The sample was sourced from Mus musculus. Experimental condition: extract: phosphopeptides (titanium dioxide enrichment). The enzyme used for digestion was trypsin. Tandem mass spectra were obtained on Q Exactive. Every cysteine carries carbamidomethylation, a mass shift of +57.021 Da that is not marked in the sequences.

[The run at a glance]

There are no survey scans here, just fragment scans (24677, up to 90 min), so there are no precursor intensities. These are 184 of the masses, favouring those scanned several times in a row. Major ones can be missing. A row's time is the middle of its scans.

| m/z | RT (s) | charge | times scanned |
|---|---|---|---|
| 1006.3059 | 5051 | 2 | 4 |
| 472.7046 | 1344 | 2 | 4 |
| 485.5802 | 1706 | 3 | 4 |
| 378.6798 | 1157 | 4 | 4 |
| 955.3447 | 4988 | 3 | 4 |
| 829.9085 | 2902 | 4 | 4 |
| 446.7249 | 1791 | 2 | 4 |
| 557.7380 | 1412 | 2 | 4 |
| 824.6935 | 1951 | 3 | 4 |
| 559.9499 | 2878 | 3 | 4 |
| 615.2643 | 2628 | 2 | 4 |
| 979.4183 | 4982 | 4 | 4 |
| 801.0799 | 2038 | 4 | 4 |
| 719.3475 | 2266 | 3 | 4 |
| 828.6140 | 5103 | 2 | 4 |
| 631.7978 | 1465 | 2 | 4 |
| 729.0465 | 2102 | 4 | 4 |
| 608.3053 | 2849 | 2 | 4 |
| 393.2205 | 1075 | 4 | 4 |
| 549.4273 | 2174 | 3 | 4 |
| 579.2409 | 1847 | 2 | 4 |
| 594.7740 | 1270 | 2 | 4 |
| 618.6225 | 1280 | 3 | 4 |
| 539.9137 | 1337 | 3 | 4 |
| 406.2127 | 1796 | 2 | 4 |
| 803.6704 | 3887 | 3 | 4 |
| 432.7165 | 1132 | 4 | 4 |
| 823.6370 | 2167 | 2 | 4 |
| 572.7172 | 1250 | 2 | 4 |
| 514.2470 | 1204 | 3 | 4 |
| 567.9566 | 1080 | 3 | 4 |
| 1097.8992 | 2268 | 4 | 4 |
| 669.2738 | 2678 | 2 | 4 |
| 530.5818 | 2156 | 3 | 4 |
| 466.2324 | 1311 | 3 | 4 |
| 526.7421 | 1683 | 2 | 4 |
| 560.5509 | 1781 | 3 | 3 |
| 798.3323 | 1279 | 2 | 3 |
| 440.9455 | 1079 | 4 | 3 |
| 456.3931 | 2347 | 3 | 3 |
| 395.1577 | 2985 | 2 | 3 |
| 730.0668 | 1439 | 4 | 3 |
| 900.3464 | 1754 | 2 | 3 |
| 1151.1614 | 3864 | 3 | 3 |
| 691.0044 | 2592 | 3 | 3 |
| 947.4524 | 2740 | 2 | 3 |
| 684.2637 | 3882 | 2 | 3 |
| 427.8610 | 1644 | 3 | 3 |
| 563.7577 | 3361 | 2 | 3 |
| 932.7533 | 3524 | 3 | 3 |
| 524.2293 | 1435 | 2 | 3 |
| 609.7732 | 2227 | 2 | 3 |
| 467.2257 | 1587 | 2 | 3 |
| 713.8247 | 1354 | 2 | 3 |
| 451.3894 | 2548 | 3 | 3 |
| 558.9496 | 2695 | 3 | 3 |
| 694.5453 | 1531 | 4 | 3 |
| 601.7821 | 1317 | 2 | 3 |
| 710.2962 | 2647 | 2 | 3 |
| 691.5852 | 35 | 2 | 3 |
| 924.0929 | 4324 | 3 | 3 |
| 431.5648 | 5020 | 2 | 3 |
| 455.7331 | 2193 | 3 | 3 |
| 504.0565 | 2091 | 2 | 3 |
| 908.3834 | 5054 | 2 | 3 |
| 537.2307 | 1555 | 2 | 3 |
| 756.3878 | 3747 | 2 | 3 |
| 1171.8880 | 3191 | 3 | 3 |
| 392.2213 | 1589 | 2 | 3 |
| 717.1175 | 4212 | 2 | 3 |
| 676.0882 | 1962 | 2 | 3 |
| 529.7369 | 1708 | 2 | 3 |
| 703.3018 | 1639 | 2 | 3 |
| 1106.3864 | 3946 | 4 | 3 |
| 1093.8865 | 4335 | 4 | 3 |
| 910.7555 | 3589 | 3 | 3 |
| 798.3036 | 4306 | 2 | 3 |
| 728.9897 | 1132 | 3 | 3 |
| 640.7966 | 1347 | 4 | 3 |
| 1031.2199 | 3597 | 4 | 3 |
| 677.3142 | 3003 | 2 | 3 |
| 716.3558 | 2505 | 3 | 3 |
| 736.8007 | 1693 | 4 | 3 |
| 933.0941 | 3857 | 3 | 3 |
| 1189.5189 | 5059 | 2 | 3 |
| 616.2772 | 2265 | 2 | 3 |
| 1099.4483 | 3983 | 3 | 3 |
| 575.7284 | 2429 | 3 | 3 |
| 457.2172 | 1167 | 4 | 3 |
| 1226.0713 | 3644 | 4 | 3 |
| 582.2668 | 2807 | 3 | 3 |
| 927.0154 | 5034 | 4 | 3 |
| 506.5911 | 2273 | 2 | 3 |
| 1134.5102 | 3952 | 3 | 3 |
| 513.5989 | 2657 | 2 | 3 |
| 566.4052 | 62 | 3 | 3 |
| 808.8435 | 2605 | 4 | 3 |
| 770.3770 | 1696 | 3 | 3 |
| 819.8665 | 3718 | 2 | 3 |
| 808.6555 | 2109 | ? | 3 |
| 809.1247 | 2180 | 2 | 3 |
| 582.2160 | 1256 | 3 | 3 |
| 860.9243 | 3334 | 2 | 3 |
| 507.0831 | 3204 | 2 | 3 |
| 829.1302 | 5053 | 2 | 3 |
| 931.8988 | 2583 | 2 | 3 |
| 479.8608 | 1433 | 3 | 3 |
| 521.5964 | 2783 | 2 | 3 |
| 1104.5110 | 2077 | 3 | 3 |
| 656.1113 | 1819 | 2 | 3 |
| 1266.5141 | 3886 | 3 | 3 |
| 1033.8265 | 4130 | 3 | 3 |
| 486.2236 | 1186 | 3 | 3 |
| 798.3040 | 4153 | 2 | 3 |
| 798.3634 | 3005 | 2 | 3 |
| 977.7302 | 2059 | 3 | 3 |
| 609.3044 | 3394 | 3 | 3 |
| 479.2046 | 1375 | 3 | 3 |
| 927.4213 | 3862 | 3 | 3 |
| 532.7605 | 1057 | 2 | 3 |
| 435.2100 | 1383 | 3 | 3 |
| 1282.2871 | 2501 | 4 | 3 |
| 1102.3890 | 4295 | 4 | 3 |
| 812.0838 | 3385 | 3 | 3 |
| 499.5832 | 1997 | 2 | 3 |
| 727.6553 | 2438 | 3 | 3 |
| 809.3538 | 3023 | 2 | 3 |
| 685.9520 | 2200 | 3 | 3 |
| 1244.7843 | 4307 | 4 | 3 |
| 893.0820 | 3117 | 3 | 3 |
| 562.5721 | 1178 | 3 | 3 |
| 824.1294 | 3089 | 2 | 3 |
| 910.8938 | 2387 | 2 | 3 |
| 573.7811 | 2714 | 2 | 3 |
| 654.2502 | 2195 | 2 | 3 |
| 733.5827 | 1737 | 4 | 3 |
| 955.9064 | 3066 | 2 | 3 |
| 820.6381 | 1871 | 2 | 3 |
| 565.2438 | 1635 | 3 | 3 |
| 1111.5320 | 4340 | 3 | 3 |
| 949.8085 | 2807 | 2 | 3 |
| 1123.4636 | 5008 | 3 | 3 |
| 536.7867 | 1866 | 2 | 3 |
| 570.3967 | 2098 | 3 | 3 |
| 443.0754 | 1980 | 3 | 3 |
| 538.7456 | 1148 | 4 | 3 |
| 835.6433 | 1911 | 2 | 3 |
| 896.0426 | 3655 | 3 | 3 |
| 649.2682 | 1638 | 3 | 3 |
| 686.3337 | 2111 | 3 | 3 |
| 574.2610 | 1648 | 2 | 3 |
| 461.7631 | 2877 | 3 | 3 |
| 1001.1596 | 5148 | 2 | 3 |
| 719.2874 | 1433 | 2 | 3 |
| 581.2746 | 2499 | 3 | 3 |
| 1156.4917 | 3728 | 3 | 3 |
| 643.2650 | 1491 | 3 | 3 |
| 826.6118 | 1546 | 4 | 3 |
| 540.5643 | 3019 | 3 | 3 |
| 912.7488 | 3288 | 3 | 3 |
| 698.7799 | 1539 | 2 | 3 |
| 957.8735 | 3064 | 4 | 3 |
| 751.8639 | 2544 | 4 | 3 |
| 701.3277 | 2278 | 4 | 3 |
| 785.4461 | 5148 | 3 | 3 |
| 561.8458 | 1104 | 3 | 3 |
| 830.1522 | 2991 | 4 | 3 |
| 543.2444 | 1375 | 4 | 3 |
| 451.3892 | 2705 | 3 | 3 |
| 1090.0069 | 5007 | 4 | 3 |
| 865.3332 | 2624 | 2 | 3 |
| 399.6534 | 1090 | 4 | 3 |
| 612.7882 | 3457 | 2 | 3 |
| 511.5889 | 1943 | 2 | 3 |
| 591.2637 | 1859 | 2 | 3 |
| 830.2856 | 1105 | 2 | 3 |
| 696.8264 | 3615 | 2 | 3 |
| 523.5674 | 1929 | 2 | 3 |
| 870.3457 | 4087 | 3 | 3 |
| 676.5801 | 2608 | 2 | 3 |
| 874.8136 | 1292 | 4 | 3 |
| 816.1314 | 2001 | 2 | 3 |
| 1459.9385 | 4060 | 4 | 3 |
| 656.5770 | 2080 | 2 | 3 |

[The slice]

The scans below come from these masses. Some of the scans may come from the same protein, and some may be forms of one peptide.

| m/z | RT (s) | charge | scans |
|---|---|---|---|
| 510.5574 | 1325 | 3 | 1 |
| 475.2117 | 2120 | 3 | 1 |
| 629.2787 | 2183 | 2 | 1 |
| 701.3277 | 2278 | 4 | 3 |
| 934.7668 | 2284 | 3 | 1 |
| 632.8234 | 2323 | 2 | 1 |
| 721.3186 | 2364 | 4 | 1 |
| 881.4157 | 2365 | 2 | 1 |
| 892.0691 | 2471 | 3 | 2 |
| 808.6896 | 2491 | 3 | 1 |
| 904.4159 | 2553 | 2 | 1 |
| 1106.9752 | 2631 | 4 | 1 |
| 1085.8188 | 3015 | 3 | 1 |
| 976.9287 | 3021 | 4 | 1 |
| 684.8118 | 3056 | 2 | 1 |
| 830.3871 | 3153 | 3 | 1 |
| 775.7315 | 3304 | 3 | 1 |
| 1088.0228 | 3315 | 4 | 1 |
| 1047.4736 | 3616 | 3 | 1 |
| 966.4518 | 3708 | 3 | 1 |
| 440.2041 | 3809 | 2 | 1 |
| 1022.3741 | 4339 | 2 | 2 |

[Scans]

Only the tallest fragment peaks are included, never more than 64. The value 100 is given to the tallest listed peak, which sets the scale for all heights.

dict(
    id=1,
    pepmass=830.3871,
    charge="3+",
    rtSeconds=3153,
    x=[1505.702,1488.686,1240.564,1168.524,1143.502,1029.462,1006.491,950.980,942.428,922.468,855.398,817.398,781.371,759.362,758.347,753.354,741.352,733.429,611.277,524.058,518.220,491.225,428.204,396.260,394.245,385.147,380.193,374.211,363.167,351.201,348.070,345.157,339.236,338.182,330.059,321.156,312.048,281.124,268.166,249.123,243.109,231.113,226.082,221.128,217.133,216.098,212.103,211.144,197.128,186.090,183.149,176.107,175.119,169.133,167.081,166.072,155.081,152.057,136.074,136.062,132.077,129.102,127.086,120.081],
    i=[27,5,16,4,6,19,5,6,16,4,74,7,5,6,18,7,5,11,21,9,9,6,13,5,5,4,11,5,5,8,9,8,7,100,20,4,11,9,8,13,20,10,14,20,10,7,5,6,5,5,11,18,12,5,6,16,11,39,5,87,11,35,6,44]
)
Fragment matches:
ion	m/z
imm. F	120.081
int. GP-28	127.086
imm. Y	136.074
int. GP	155.081
int. PV-28	169.133
y1	175.119
int. PI-28	183.149
int. PV	197.128
int. PI	211.144
int. PN	212.103
int. TN	216.098
a2	221.128
b2-18	231.113
int. NQ	243.109
b2	249.123
int. GPI	268.166
y2-17	321.156
y2	338.182
int. PIK	339.236
b3-18	345.157
b3	363.167
int. GPIK	396.260
y7(2+)	428.204
b4	491.225
int. PFGTD	518.220
y5	611.277
b7-17	741.352
y14-98(2+)	753.354
y6	758.347
y15-98(2+)	817.398
y7	855.398
y17-98(2+)	922.468
y8	942.428
y18-98(2+)	950.980
y9	1029.462
y10	1143.502
y11	1240.564
y14-98	1505.702
Match: FTNQGPIKPVS(ph)PNSSPFGTDYR - high
Source protein: CTTNBP2 N-terminal-like protein (Cttnbp2nl, Q99LJ0)

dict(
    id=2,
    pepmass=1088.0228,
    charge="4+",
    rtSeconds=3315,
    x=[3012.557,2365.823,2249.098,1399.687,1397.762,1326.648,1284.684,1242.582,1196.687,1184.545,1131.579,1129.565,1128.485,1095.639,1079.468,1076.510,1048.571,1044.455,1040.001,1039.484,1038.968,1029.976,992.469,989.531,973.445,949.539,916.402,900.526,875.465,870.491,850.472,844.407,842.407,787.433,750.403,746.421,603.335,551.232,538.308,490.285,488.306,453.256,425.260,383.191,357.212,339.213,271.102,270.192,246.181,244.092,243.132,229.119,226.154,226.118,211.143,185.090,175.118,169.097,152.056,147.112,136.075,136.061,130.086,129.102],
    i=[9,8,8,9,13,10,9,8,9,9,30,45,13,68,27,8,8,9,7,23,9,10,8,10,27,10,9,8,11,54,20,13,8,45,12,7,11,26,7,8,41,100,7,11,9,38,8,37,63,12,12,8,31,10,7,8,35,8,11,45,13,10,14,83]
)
Fragment matches:
ion	m/z
y1-18	129.102
y1-17	130.086
imm. Y	136.075
y1	147.112
int. PA	169.097
int. PK	226.154
int. VE	229.119
int. LE	243.132
int. EN	244.092
y2	246.181
b2	270.192
b3-98	339.213
y3-18	357.212
int. PAVD	383.191
b4-98	453.256
y4	488.306
b4	551.232
y5	603.335
b15-98(2+)	842.407
b7	844.407
y8	870.491
b8-98	875.465
b8	973.445
b19-98(2+)	1079.468
y10	1095.639
y11	1196.687
b12-98	1326.648
y13	1397.762
Match: RLS(ph)NPPVENSSYKNDDDEDVIILEENSTPKPAVDLEVK - fairly high
Source protein: MORC family CW-type zinc finger protein 3 (Morc3, F7BJB9)

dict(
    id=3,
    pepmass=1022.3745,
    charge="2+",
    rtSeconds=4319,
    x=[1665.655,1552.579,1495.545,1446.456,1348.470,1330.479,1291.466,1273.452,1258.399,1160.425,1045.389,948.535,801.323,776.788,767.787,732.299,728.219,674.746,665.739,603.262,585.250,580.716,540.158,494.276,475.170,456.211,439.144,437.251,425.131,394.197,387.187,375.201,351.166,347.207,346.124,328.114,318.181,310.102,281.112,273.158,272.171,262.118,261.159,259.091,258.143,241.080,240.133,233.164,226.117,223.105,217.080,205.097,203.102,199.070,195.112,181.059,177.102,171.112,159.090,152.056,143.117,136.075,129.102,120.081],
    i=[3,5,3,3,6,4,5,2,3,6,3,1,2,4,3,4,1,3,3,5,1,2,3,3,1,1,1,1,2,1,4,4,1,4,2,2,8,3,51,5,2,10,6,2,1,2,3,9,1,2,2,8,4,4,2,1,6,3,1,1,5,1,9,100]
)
Fragment matches:
ion	m/z
imm. F	120.081
int. GL-28	143.117
int. GL	171.112
int. GF-28	177.102
int. ES-18	199.070
int. GF	205.097
int. ES	217.080
int. LF-28	233.164
b2-18	240.133
int. EE-18	241.080
b2	258.143
int. EE	259.091
int. LF	261.159
int. GFG	262.118
y2	281.112
int. FGL	318.181
int. EES-18	328.114
int. EES	346.124
int. GFGL	375.201
b3	387.187
y3	394.197
b4-18	456.211
b10-98(2+)	580.716
b5-18	585.250
b5	603.262
b12-98(2+)	674.746
b6	732.299
b14-98(2+)	776.788
b7-98	801.323
b9-98	1045.389
b10-98	1160.425
b10	1258.399
b11-98	1291.466
b12-98	1348.470
b12	1446.456
b13-98	1495.545
b14-98	1552.579
b15-98	1665.655
Match: KEESEES(ph)EDDMGFGLFD - high
Source protein: Large ribosomal subunit protein P1 (Rplp1, P47955)

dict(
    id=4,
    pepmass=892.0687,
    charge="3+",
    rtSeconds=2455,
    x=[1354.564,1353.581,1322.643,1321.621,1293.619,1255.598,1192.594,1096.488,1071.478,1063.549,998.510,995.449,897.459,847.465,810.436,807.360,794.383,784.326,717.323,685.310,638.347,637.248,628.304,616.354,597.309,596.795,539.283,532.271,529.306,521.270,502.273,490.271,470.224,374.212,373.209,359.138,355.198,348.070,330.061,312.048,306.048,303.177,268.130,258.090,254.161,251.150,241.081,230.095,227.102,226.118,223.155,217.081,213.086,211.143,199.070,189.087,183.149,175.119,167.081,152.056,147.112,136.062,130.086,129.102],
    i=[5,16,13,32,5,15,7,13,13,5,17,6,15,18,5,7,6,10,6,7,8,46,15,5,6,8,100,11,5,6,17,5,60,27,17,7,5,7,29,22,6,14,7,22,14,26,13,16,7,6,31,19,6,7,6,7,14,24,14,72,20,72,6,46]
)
Fragment matches:
ion	m/z
y1-18	129.102
y1-17	130.086
y1	147.112
int. PL-28	183.149
int. TS	189.087
int. SE-18	199.070
int. PL	211.143
int. SE	217.081
a2	223.155
int. EP	227.102
int. PC-28	230.095
b2	251.150
int. PC	258.090
y3-18	355.198
int. PCT	359.138
y3	373.209
b4-18	490.271
b9(2+)	532.271
y5-98	539.283
b10(2+)	596.795
y12-98(2+)	628.304
y5	637.248
y6-98	638.347
y7	807.360
y8-98	810.436
b7	847.465
y9-98	897.459
y9	995.449
y10-98	998.510
b9	1063.549
y10	1096.488
b10	1192.594
y12-98	1255.598
b11	1321.621
y12	1353.581
Match: HIKEEPLSEEEPCTSTAVPS(ph)PEK - high
Source protein: Nucleolar protein 58 (Nop58, Q6DFW4)

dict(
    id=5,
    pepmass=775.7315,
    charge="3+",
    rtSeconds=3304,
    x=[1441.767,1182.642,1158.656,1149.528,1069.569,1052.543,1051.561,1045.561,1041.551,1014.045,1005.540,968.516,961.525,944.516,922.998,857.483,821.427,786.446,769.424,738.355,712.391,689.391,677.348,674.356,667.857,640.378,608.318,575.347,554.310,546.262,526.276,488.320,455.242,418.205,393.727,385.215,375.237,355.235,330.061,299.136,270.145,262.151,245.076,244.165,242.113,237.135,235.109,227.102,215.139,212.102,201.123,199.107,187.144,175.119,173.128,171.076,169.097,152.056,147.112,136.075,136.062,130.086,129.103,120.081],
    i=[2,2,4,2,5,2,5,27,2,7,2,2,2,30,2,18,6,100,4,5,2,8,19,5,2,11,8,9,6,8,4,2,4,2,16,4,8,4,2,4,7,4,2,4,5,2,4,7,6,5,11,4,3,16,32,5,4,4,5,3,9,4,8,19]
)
Fragment matches:
ion	m/z
int. AP	169.097
a2	173.128
y1	175.119
int. LT-28	187.144
b2	201.123
int. PN	212.102
int. LT	215.139
int. PGS	242.113
y2	262.151
b3-98	270.145
int. PNS	299.136
y3	375.237
y7-17(2+)	385.215
y7(2+)	393.727
b7(2+)	418.205
y4	488.320
y5	575.347
b6-98	640.378
y6	689.391
b6	738.355
y7-17	769.424
y7	786.446
y8	857.483
y18(2+)	922.998
y9	944.516
b10-98	968.516
y20-98(2+)	1014.045
y10	1045.561
b11-98	1069.569
b11-18	1149.528
y11	1158.656
b12-98	1182.642
b15-98	1441.767
Match: SIS(ph)LTRPGSSTLTSAPNSILSR - fairly high
Source protein: Pleckstrin homology domain-containing family A member 2 (Plekha2, Q9ERS5)

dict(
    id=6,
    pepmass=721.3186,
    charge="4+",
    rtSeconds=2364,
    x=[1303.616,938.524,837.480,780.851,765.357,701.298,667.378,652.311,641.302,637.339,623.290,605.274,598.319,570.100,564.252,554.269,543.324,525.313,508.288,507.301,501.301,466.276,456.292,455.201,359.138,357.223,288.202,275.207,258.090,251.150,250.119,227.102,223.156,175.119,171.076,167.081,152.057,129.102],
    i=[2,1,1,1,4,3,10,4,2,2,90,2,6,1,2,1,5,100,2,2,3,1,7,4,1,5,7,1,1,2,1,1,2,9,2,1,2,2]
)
Fragment matches:
ion	m/z
y1-18	129.102
a2	223.156
b2	251.150
y2	275.207
y4	501.301
b4	508.288
b11-98(2+)	652.311
y6-98	667.378
b11(2+)	701.298
y6	765.357
b13-98(2+)	780.851
y8-98	837.480
y9-98	938.524
b11-98	1303.616
Match: HIKEEPLS(ph)EEEPCTSTAVPS(ph)PEKK - fairly high
Source protein: Nucleolar protein 58 (Nop58, Q6DFW4)

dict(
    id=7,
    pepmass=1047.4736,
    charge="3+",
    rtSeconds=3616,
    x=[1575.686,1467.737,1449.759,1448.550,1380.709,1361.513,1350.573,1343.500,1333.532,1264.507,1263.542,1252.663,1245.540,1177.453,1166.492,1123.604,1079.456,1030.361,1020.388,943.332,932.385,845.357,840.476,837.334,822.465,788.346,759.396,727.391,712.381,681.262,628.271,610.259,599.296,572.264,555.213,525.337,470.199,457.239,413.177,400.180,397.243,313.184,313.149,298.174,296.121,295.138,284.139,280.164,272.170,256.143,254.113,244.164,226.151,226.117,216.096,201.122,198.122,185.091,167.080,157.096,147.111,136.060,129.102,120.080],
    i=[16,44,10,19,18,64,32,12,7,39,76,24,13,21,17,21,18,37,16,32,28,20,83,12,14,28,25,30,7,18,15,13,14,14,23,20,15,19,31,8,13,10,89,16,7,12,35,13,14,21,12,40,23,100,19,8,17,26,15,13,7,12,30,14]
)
Fragment matches:
ion	m/z
imm. F	120.080
y1-18	129.102
y1	147.111
b3(2+)	157.096
int. PS-18	167.080
int. PS	185.091
int. PQ-28	198.122
int. SL	201.122
int. QS	216.096
int. PQ	226.117
b2	226.151
y2	244.164
int. PW-28	256.143
int. PW	284.139
int. SPQ-18	295.138
b6-17(2+)	298.174
int. SPQ	313.149
b3	313.184
int. PSLV	397.243
int. SPQS	400.180
int. PWE	413.177
y5-98	457.239
int. PWEG	470.199
b5	525.337
y5	555.213
y6-98	572.264
int. PSLVSD	599.296
int. PWEGAS	628.271
y13(2+)	681.262
b7	727.391
y8-98	788.346
b8-18	822.465
y16(2+)	837.334
b8	840.476
y9-98	845.357
y10-98	932.385
y9	943.332
y10	1030.361
y11-98	1079.456
b10	1123.604
y12-98	1166.492
b11	1252.663
y13-98	1263.542
y13-18	1343.500
y14-98	1350.573
y13	1361.513
b13	1380.709
y14	1448.550
b14	1467.737
y16-98	1575.686
Match: KPSLVSDLPWEGASPQSPSFSGSEDSGS(ph)PK - medium; KPSLVSDLPWEGASPQSPSFSGSEDS(ph)GSPK - very low
Source protein: Beta-2-syntrophin (Sntb2, Q61235)

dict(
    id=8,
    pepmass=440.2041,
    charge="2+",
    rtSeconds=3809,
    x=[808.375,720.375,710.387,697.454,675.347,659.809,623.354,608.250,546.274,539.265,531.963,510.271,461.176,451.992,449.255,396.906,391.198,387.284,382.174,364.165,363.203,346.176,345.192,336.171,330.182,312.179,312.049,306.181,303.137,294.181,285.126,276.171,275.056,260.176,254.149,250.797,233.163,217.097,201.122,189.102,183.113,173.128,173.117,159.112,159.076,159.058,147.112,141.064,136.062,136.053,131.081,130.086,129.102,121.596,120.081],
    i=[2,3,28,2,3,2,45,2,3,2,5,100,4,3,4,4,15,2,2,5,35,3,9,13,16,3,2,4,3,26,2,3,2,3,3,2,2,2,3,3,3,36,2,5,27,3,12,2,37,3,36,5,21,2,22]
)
Fragment matches:
ion	m/z
imm. F	120.081
y1-18	129.102
y1-17	130.086
a2	131.081
b2-18	141.064
y1	147.112
b2	159.076
int. SL-28	173.128
int. SL-18	183.113
int. SL	201.122
b3-18	254.149
y2-18	276.171
y2	294.181
y5-98(2+)	312.179
y3-98	363.203
y3	461.176
y4-98	510.271
y4	608.250
y5-98	623.354
y6-98	710.387
y6	808.375
Match: ASLFS(ph)FK - high
Source protein: Sodium channel protein type 2 subunit alpha (Scn2a, B1AWN6)

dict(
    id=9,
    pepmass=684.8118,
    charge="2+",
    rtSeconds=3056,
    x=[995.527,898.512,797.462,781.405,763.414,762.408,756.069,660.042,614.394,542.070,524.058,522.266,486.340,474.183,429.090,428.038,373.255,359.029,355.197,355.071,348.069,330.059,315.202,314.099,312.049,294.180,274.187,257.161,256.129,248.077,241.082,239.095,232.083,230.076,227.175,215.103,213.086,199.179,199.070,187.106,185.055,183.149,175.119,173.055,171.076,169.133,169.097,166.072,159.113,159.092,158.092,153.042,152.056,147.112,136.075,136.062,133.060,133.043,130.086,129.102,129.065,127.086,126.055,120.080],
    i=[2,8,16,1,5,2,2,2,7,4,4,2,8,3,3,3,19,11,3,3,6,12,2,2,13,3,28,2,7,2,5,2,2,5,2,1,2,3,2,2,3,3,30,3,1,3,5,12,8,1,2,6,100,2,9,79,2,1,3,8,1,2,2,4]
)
Fragment matches:
ion	m/z
y1-17	158.092
y1	175.119
b2-18	241.082
y2-17	257.161
y2	274.187
y3	373.255
b4	474.183
y4	486.340
y5	614.394
y7-98	797.462
y8-98	898.512
Match: (ac)-TDNTNS(ph)QLVVR - high
Source protein: Rho guanine nucleotide exchange factor 7 (Arhgef7, Q9ES28)

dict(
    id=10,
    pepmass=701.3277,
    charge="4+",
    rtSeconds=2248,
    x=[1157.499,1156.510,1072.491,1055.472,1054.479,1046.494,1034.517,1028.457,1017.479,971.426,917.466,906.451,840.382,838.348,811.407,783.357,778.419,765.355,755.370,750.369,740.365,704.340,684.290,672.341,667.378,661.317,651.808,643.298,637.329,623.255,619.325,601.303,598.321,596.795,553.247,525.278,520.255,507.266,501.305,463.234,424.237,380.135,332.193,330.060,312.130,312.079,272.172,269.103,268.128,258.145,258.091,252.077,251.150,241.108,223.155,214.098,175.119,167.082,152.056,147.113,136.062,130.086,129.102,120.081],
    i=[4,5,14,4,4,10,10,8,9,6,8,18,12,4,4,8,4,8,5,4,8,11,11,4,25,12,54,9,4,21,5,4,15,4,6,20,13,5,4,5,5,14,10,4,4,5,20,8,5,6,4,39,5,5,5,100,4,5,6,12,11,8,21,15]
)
Compared with scan 6, the neutral mass is about 79.96 Da lighter. Recurring here: that scan's b2, y4 and y6. Shifted by that mass, divided by the ion's charge: scan 6's b11(2+) to 661.317.
Fragment matches:
ion	m/z
y1-18	129.102
y1-17	130.086
y1	147.113
a2	223.155
b2	251.150
b7(2+)	424.237
y4	501.305
b10(2+)	596.795
b5-18	619.325
b5	637.329
b11(2+)	661.317
y6-98	667.378
y6	765.355
b14(2+)	840.382
b8-17	917.466
Match: HIKEEPLSEEEPCTSTAVPS(ph)PEKK - fairly high
Source protein: Nucleolar protein 58 (Nop58, Q6DFW4)

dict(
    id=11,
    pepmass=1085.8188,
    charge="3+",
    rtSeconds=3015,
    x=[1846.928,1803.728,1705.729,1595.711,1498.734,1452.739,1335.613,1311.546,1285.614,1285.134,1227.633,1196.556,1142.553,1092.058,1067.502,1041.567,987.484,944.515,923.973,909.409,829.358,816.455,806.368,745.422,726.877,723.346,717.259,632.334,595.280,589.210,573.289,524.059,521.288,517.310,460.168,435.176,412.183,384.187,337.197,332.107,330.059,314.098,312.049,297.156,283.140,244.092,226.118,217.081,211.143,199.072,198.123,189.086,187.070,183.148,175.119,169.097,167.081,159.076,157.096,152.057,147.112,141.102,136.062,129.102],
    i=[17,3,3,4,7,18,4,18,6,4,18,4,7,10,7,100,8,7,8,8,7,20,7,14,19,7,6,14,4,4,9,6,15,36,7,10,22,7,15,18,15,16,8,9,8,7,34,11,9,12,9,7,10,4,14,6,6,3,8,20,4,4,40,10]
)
Fragment matches:
ion	m/z
int. AP-28	141.102
int. DA-28	159.076
int. AP	169.097
y1	175.119
int. DA	187.070
a2	189.086
int. PQ-28	198.123
b2-18	199.072
b2	217.081
int. PQ	226.118
int. DAG	244.092
int. PQG	283.140
int. APQ	297.156
b3-18	314.098
b3	332.107
int. PQGE	412.183
int. PRT(ph)	435.176
b5	460.168
y4	517.310
y9(2+)	521.288
b6	589.210
y5	632.334
b8	717.259
y13(2+)	726.877
y6	745.422
y7	816.455
y17(2+)	923.973
y8	944.515
y9	1041.567
y20-98(2+)	1092.058
y21-18(2+)	1196.556
y11	1227.633
y24-98(2+)	1285.134
b13-98	1311.546
y13	1452.739
b17-98	1705.729
b17	1803.728
y17	1846.928
Match: DTDAGEGAEEPRT(ph)PPEAPQGEPQALDTLQR - high
Source protein: Nuclear factor NF-kappa-B p100 subunit (Nfkb2, Q9WTK5)

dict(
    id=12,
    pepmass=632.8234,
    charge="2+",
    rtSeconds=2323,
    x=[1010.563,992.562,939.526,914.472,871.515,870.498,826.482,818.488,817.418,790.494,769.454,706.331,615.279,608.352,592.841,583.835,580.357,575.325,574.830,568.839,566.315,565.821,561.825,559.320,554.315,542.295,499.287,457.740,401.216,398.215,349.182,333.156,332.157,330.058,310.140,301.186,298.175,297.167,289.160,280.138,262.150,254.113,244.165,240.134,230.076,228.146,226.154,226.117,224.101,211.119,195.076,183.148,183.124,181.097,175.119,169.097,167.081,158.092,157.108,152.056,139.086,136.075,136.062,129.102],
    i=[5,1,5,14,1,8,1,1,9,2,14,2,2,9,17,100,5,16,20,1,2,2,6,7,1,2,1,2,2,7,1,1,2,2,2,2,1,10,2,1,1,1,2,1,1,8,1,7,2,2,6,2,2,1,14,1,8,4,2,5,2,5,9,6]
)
Fragment matches:
ion	m/z
y1-18	157.108
y1-17	158.092
y1	175.119
b2-17	211.119
b2	228.146
y2	262.150
b3-98	297.167
int. PLS	298.175
y3-17	332.157
y3	349.182
b4-98	398.215
y5-17	542.295
y5	559.320
p-98(2+)	583.835
b6-98	608.352
b6	706.331
y7	769.454
b8-98	818.488
y8	870.498
y9-98	939.526
b10-98	992.562
y10-98	1010.563
Match: RAS(ph)TPLPLSSR - high
Source protein: GTP-binding protein REM 1 (Rem1, O35929)

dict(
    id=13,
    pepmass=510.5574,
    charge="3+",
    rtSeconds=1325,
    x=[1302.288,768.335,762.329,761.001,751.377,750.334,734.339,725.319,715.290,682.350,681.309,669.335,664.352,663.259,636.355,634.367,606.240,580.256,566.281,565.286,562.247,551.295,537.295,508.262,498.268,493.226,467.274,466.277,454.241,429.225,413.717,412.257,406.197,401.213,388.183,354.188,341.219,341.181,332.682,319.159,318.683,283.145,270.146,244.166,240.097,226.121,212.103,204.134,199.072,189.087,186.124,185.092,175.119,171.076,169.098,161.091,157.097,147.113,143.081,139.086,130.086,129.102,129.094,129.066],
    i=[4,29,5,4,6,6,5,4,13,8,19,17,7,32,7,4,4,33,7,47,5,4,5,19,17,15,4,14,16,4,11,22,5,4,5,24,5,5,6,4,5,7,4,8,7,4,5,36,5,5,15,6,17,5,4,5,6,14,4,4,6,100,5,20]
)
Fragment matches:
ion	m/z
y1-18	129.102
y1-17	130.086
y1	147.113
int. GV	157.097
int. ST-28	161.091
int. ST-18	171.076
y2-18	186.124
int. ST	189.087
y2	204.134
int. PGG	212.103
b5-98(2+)	226.121
b7-98(2+)	283.145
y3	319.159
b8-98(2+)	332.682
b4-98	354.188
y4-18	388.183
y4	406.197
y5	493.226
b6-98	508.262
y6-18	562.247
b7-98	565.286
y6	580.256
b6	606.240
b7	663.259
b8-98	664.352
y7	681.309
a8	734.339
y8-18	750.334
b9-98	751.377
b8	762.329
y8	768.335
Match: GRAS(ph)PGGVSTSSSDGK - high
Source protein: Atrophin-1 (Atn1, O35126)

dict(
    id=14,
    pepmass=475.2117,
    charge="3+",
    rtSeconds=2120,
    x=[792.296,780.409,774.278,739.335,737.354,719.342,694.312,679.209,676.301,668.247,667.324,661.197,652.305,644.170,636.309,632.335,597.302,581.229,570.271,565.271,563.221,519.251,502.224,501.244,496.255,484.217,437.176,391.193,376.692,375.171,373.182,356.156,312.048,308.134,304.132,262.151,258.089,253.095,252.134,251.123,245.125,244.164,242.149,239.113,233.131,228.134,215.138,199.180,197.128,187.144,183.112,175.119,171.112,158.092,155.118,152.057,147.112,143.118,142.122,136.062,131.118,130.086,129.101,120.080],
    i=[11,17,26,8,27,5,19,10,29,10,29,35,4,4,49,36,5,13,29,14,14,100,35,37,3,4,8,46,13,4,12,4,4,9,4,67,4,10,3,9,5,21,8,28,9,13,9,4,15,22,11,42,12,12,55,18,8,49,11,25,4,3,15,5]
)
Fragment matches:
ion	m/z
y1-17	158.092
y1	175.119
b2	239.113
int. LQ	242.149
y2-17	245.125
y4-18(2+)	251.123
y2	262.151
b3-98	308.134
y3-18	373.182
y3	391.193
b4-98	437.176
y4-18	501.244
y4-17	502.224
y4	519.251
b6-98	581.229
y5	632.335
b6-18	661.197
b6	679.209
b7-98	694.312
b7-18	774.278
b7	792.296
Match: THS(ph)EGSLLQESR - high
Source protein: Regulator of G-protein signaling 3 (Rgs3, Q9DC04)

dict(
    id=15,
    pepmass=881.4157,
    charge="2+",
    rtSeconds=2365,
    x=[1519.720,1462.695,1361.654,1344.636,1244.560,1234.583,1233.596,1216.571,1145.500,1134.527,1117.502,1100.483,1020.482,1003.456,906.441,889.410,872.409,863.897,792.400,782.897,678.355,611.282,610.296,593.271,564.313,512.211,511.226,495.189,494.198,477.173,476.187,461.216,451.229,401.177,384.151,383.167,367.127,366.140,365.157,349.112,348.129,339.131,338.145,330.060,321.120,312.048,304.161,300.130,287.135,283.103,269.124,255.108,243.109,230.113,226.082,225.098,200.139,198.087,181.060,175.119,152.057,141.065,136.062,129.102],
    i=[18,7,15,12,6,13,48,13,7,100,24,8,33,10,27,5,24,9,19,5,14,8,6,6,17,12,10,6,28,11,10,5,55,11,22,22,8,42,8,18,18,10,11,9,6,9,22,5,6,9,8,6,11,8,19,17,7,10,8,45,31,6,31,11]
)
Fragment matches:
ion	m/z
y1	175.119
b2-18	225.098
b2-17	226.082
int. TQ	230.113
b2	243.109
b3-17	283.103
y2-17	287.135
b3	300.130
y2	304.161
b4-18	383.167
b4-17	384.151
b4	401.177
y3	451.229
b5-18	511.226
b5-17	512.211
y4	564.313
b6-18	610.296
b6-17	611.282
y5	678.355
y6	792.400
p-18(2+)	872.409
y7-17	889.410
y7	906.441
y8-17	1003.456
y8	1020.482
y9-17	1117.502
y9	1134.527
y10-17	1216.571
y10	1233.596
y11-17	1344.636
y11	1361.654
y12	1462.695
y13	1519.720
Match: QNGTQVNNNNNIFER - high
Source protein: Neurabin-1 (Ppp1r9a, H3BJD6)

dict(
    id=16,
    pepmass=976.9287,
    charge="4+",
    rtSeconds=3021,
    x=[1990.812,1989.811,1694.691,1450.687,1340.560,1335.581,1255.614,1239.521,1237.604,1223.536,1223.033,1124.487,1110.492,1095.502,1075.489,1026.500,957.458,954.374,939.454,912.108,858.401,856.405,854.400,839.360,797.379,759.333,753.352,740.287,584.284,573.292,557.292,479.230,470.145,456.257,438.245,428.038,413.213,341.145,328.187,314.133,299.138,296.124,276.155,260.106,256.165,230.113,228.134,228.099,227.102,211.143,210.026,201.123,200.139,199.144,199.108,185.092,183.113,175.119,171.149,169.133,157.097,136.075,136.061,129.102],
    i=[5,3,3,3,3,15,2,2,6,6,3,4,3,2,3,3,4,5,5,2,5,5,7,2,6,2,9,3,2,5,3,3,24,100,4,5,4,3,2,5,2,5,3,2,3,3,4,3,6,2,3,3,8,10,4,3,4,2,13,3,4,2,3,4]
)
Fragment matches:
ion	m/z
y1-18	129.102
a2	183.113
y2	276.155
y3	413.213
y6	753.352
y7	854.400
y21-98(2+)	1075.489
y21(2+)	1124.487
y13	1450.687
Match: (pyro)-QVPVMQGAGMQGASM(ox)QGGSQPGGFS(ph)PGQSQVTPQDHEK - very low; (pyro)-QVPVM(ox)QGAGMQGASMQGGSQPGGFS(ph)PGQSQVTPQDHEK - very low; (pyro)-QVPVMQGAGM(ox)QGASMQGGSQPGGFS(ph)PGQSQVTPQDHEK - very low
Source protein: BetaCstF-64 variant 3 (Cstf2, B3V097), if the peptide is right

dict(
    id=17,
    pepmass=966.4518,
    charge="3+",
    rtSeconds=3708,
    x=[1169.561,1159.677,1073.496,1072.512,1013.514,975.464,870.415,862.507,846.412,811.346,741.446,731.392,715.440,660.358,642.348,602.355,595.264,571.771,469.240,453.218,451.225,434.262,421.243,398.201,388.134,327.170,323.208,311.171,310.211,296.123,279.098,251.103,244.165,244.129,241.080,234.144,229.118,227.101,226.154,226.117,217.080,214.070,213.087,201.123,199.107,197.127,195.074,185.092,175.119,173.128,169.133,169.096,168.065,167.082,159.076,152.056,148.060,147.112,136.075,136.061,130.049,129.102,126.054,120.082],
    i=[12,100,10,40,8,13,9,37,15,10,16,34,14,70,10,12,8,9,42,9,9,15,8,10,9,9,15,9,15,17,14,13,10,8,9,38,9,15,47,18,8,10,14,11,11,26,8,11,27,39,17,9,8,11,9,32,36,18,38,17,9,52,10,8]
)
Fragment matches:
ion	m/z
y1-18	129.102
imm. Y	136.075
y1	147.112
a2	173.128
b2	201.123
int. GAP	226.117
y2	234.144
int. PVI	310.211
b5-18	398.201
y4	434.262
b6-18	469.240
y6-18	642.348
y6	660.358
y7	731.392
y8	846.412
y9	975.464
y10	1072.512
Match: SLGTGAPVIESPYGESIS(ph)PEDAPESISK - low; SLGTGAPVIES(ph)PYGESISPEDAPESISK - very low; SLGTGAPVIESPYGES(ph)ISPEDAPESISK - very low
Source protein: BetaCstF-64 variant 3 (Cstf2, B3V097), if the peptide is right

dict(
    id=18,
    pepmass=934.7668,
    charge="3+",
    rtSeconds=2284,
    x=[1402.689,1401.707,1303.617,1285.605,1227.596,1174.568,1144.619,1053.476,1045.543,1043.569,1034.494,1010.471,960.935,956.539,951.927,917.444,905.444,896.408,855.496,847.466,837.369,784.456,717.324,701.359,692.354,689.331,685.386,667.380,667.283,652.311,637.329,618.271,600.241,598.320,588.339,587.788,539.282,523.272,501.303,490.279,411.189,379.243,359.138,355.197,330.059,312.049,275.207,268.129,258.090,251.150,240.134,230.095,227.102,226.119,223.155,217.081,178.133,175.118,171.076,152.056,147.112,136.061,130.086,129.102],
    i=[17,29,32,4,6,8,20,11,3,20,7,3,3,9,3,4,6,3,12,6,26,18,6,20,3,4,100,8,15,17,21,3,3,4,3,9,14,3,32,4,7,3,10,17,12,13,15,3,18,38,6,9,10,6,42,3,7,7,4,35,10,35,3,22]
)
Same neutral mass as scan 10, at another charge. A modification may sit on another residue here, which would move the fragments between the two sites. The peaks in common include that scan's b2, b5, y1 and y4.
Fragment matches:
ion	m/z
y1-18	129.102
y1-17	130.086
y1	147.112
a2	223.155
int. EP	227.102
int. PC-28	230.095
b2	251.150
int. PC	258.090
y2	275.207
int. PEK	355.197
int. PCT	359.138
b3	379.243
int. PSPE	411.189
b4-18	490.279
y4	501.303
b9-98(2+)	523.272
int. PSPEK	539.282
b10-98(2+)	587.788
y5	588.339
b5	637.329
b11-98(2+)	652.311
y6-18	667.380
y6	685.386
y13-18(2+)	692.354
y13(2+)	701.359
y7	784.456
b7	847.466
y8	855.496
y9	956.539
b17-98(2+)	960.935
b18-98(2+)	1010.471
y19-98(2+)	1034.494
y10	1043.569
y11	1144.619
b10-98	1174.568
y22-98(2+)	1227.596
b11-98	1303.617
y13	1401.707
Match: HIKEEPLS(ph)EEEPCTSTAVPSPEKK - high
Source protein: Nucleolar protein 58 (Nop58, Q6DFW4)

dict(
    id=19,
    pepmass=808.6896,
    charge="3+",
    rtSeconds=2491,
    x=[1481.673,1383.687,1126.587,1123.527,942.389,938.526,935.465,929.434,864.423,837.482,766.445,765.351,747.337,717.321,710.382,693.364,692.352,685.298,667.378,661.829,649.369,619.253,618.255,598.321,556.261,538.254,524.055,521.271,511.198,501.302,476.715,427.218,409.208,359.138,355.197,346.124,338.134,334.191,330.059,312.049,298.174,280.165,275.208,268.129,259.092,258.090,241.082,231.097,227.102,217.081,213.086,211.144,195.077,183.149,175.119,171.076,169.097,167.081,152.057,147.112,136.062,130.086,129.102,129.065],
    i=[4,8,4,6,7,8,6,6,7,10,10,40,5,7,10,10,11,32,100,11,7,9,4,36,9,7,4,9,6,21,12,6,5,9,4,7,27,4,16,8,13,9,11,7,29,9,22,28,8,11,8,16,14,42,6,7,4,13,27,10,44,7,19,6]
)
Relative to scan 18, this peptide measures about 378.23 Da lighter. Recurring here: that scan's y1, y2 and y4. Shifted by that mass: that scan's b5 to 259.092 (b2 here).
Fragment matches:
ion	m/z
y1-18	129.102
y1-17	130.086
y1	147.112
int. PL-28	183.149
int. PL	211.144
int. SE	217.081
int. EP	227.102
a2	231.097
b2-18	241.082
int. PC	258.090
b2	259.092
y2	275.208
int. PLS-18	280.165
int. PLS	298.174
y6-98(2+)	334.191
b3-18	338.134
int. SEE	346.124
int. PEK	355.197
int. PCT	359.138
int. EPLS	427.218
y4	501.302
b5-18	538.254
b5	556.261
int. PCTSTA	618.255
y6-98	667.378
b6	685.298
y13-98(2+)	692.352
y6-18	747.337
y6	765.351
y7-98	766.445
y8-98	837.482
y7	864.423
y17-98(2+)	929.434
y8	935.465
y9-98	938.526
y10	1123.527
y13-98	1383.687
y13	1481.673
Match: EEPLSEEEPCTSTAVPS(ph)PEKK - high
Source protein: Nucleolar protein 58 (Nop58, Q6DFW4)

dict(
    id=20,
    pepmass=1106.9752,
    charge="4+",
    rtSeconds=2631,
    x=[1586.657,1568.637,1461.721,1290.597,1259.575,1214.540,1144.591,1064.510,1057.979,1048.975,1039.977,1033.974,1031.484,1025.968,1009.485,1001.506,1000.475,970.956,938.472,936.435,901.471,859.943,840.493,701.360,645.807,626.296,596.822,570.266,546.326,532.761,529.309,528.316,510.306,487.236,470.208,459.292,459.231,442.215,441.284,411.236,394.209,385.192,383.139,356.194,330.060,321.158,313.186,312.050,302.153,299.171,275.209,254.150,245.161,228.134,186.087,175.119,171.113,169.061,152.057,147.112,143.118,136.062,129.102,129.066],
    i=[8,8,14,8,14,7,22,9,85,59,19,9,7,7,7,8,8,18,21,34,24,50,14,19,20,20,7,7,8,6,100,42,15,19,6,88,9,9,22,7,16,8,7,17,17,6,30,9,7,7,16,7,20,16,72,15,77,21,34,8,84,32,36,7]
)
Fragment matches: -
Match: no reliable match

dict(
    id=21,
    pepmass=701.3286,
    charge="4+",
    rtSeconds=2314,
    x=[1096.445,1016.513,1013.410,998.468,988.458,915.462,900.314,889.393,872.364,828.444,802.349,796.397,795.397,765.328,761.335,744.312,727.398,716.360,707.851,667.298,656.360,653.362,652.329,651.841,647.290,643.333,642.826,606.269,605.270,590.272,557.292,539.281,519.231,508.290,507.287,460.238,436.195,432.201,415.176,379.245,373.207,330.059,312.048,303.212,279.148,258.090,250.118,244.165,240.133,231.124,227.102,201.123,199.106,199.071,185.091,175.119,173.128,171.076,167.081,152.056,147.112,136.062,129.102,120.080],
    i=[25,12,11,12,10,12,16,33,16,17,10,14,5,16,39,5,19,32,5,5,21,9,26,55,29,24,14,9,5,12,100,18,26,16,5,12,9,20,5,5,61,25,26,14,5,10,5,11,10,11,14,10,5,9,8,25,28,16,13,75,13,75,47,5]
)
Compared with scan 4, this peptide measures about 128.10 Da heavier. The peaks in common include that scan's y1 and y3. Shifted by that mass: that scan's b2 to 379.245 (b3 here).
Fragment matches:
ion	m/z
y1-18	129.102
y1	147.112
y5(2+)	279.148
y3	373.207
b3	379.245
y4	460.238
y5-18	539.281
y5	557.292
b11-98(2+)	651.841
y6	656.360
b12-98(2+)	716.360
y7	727.398
y8	828.444
y9	915.462
y10	1016.513
Match: KHIKEEPLS(ph)EEEPCTSTAVPSPEK - high
Source protein: Nucleolar protein 58 (Nop58, Q6DFW4)

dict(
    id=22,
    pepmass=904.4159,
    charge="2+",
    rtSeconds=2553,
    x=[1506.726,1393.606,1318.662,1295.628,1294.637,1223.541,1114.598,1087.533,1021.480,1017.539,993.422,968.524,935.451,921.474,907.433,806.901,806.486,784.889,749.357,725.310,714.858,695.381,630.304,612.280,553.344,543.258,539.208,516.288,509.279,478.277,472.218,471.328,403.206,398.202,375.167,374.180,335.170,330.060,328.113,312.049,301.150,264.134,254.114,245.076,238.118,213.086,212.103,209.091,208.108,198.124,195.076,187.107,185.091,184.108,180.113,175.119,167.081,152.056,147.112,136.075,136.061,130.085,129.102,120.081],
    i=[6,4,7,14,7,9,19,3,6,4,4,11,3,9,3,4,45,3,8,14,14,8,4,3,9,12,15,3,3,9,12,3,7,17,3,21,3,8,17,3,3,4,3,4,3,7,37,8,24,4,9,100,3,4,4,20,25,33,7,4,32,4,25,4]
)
Fragment matches:
ion	m/z
y2	187.107
a2	198.124
b2-18	208.108
b2-17	209.091
y3	301.150
int. PDD	328.113
y4	398.202
int. PDDPN	539.208
y7	725.310
y9	935.451
y13	1318.662
b13-17	1393.606
Match: QPPS(ph)PASKPLPDDPNPA - fairly high
Source protein: NF-kappa-B inhibitor beta (Nfkbib, Q60778)
Probably co-isolated: ISPSSLSNNYNNINNR, charge 2, m/z 903.94; its peaks: y1 175.119, y3 403.206, y4 516.288, y7 907.433, y8 1021.480

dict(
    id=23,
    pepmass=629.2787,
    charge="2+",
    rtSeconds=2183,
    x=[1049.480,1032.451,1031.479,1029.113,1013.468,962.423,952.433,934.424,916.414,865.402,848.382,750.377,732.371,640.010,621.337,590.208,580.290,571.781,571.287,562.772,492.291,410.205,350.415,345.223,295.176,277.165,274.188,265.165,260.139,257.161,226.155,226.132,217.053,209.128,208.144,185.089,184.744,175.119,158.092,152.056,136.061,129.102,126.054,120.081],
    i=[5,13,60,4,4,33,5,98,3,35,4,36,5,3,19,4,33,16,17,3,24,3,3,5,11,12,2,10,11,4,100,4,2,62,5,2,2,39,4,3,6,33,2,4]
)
Fragment matches:
ion	m/z
imm. F	120.081
y1-17	158.092
y1	175.119
b2-18	208.144
b2-17	209.128
b2	226.155
y2-17	257.161
y2	274.188
b3-98	295.176
y3	345.223
b4-98	410.205
y4	492.291
p-98(2+)	580.290
y5	621.337
y6-18	732.371
y6	750.377
y7-17	848.382
y7	865.402
y8-98	934.424
y9-98	1031.479
Match: KPS(ph)DEEFAVR - high
Source protein: Rho guanine nucleotide exchange factor 7 (Arhgef7, Q9ES28)

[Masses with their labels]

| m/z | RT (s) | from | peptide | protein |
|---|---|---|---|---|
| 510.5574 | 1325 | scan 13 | GRAS(ph)PGGVSTSSSDGK | Atn1 |
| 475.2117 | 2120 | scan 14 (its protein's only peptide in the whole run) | THS(ph)EGSLLQESR | Rgs3 (rests on one peptide) |
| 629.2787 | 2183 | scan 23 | KPS(ph)DEEFAVR | Arhgef7 |
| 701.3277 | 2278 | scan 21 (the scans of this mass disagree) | KHIKEEPLS(ph)EEEPCTSTAVPSPEK | Nop58 |
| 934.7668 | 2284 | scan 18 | HIKEEPLS(ph)EEEPCTSTAVPSPEKK | Nop58 |
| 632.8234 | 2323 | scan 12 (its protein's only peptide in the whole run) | RAS(ph)TPLPLSSR | Rem1 (rests on one peptide) |
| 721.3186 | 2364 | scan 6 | HIKEEPLS(ph)EEEPCTSTAVPS(ph)PEKK | Nop58 |
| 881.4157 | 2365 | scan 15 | QNGTQVNNNNNIFER | Ppp1r9a |
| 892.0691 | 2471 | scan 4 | HIKEEPLSEEEPCTSTAVPS(ph)PEK | Nop58 |
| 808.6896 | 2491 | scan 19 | EEPLSEEEPCTSTAVPS(ph)PEKK | Nop58 |
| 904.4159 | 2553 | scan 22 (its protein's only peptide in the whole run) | QPPS(ph)PASKPLPDDPNPA | Nfkbib (rests on one peptide) |
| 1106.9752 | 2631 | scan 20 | unassigned | - |
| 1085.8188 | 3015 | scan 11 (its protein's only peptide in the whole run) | DTDAGEGAEEPRT(ph)PPEAPQGEPQALDTLQR | Nfkb2 (rests on one peptide) |
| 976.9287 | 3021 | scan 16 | (pyro)-QVPVMQGAGMQGASM(ox)QGGSQPGGFS(ph)PGQSQVTPQDHEK (only a guess) | Cstf2, if the peptide is right |
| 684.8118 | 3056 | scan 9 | (ac)-TDNTNS(ph)QLVVR | Arhgef7 |
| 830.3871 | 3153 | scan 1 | FTNQGPIKPVS(ph)PNSSPFGTDYR | Cttnbp2nl |
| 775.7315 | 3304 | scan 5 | SIS(ph)LTRPGSSTLTSAPNSILSR | Plekha2 |
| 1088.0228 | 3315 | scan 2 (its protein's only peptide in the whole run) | RLS(ph)NPPVENSSYKNDDDEDVIILEENSTPKPAVDLEVK | Morc3 (rests on one peptide) |
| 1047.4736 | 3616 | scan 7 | KPSLVSDLPWEGASPQSPSFSGSEDSGS(ph)PK (site uncertain) | Sntb2 |
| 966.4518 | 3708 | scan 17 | SLGTGAPVIESPYGESIS(ph)PEDAPESISK (uncertain) | Cstf2, if the peptide is right |
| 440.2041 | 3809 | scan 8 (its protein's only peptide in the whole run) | ASLFS(ph)FK | Scn2a (rests on one peptide) |
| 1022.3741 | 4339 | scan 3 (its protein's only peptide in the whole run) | KEESEES(ph)EDDMGFGLFD | Rplp1 (rests on one peptide) |

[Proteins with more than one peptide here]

- Scans 4, 6, 10, 18, 19 and 21: 4 peptides of Nucleolar protein 58 (Nop58, Q6DFW4). These scans cover residues 501-525 of its 536 residues.
- Scans 9 and 23: 2 peptides of Rho guanine nucleotide exchange factor 7 (Arhgef7, Q9ES28). These scans cover residues 159-169 and 671-680 of its 862 residues.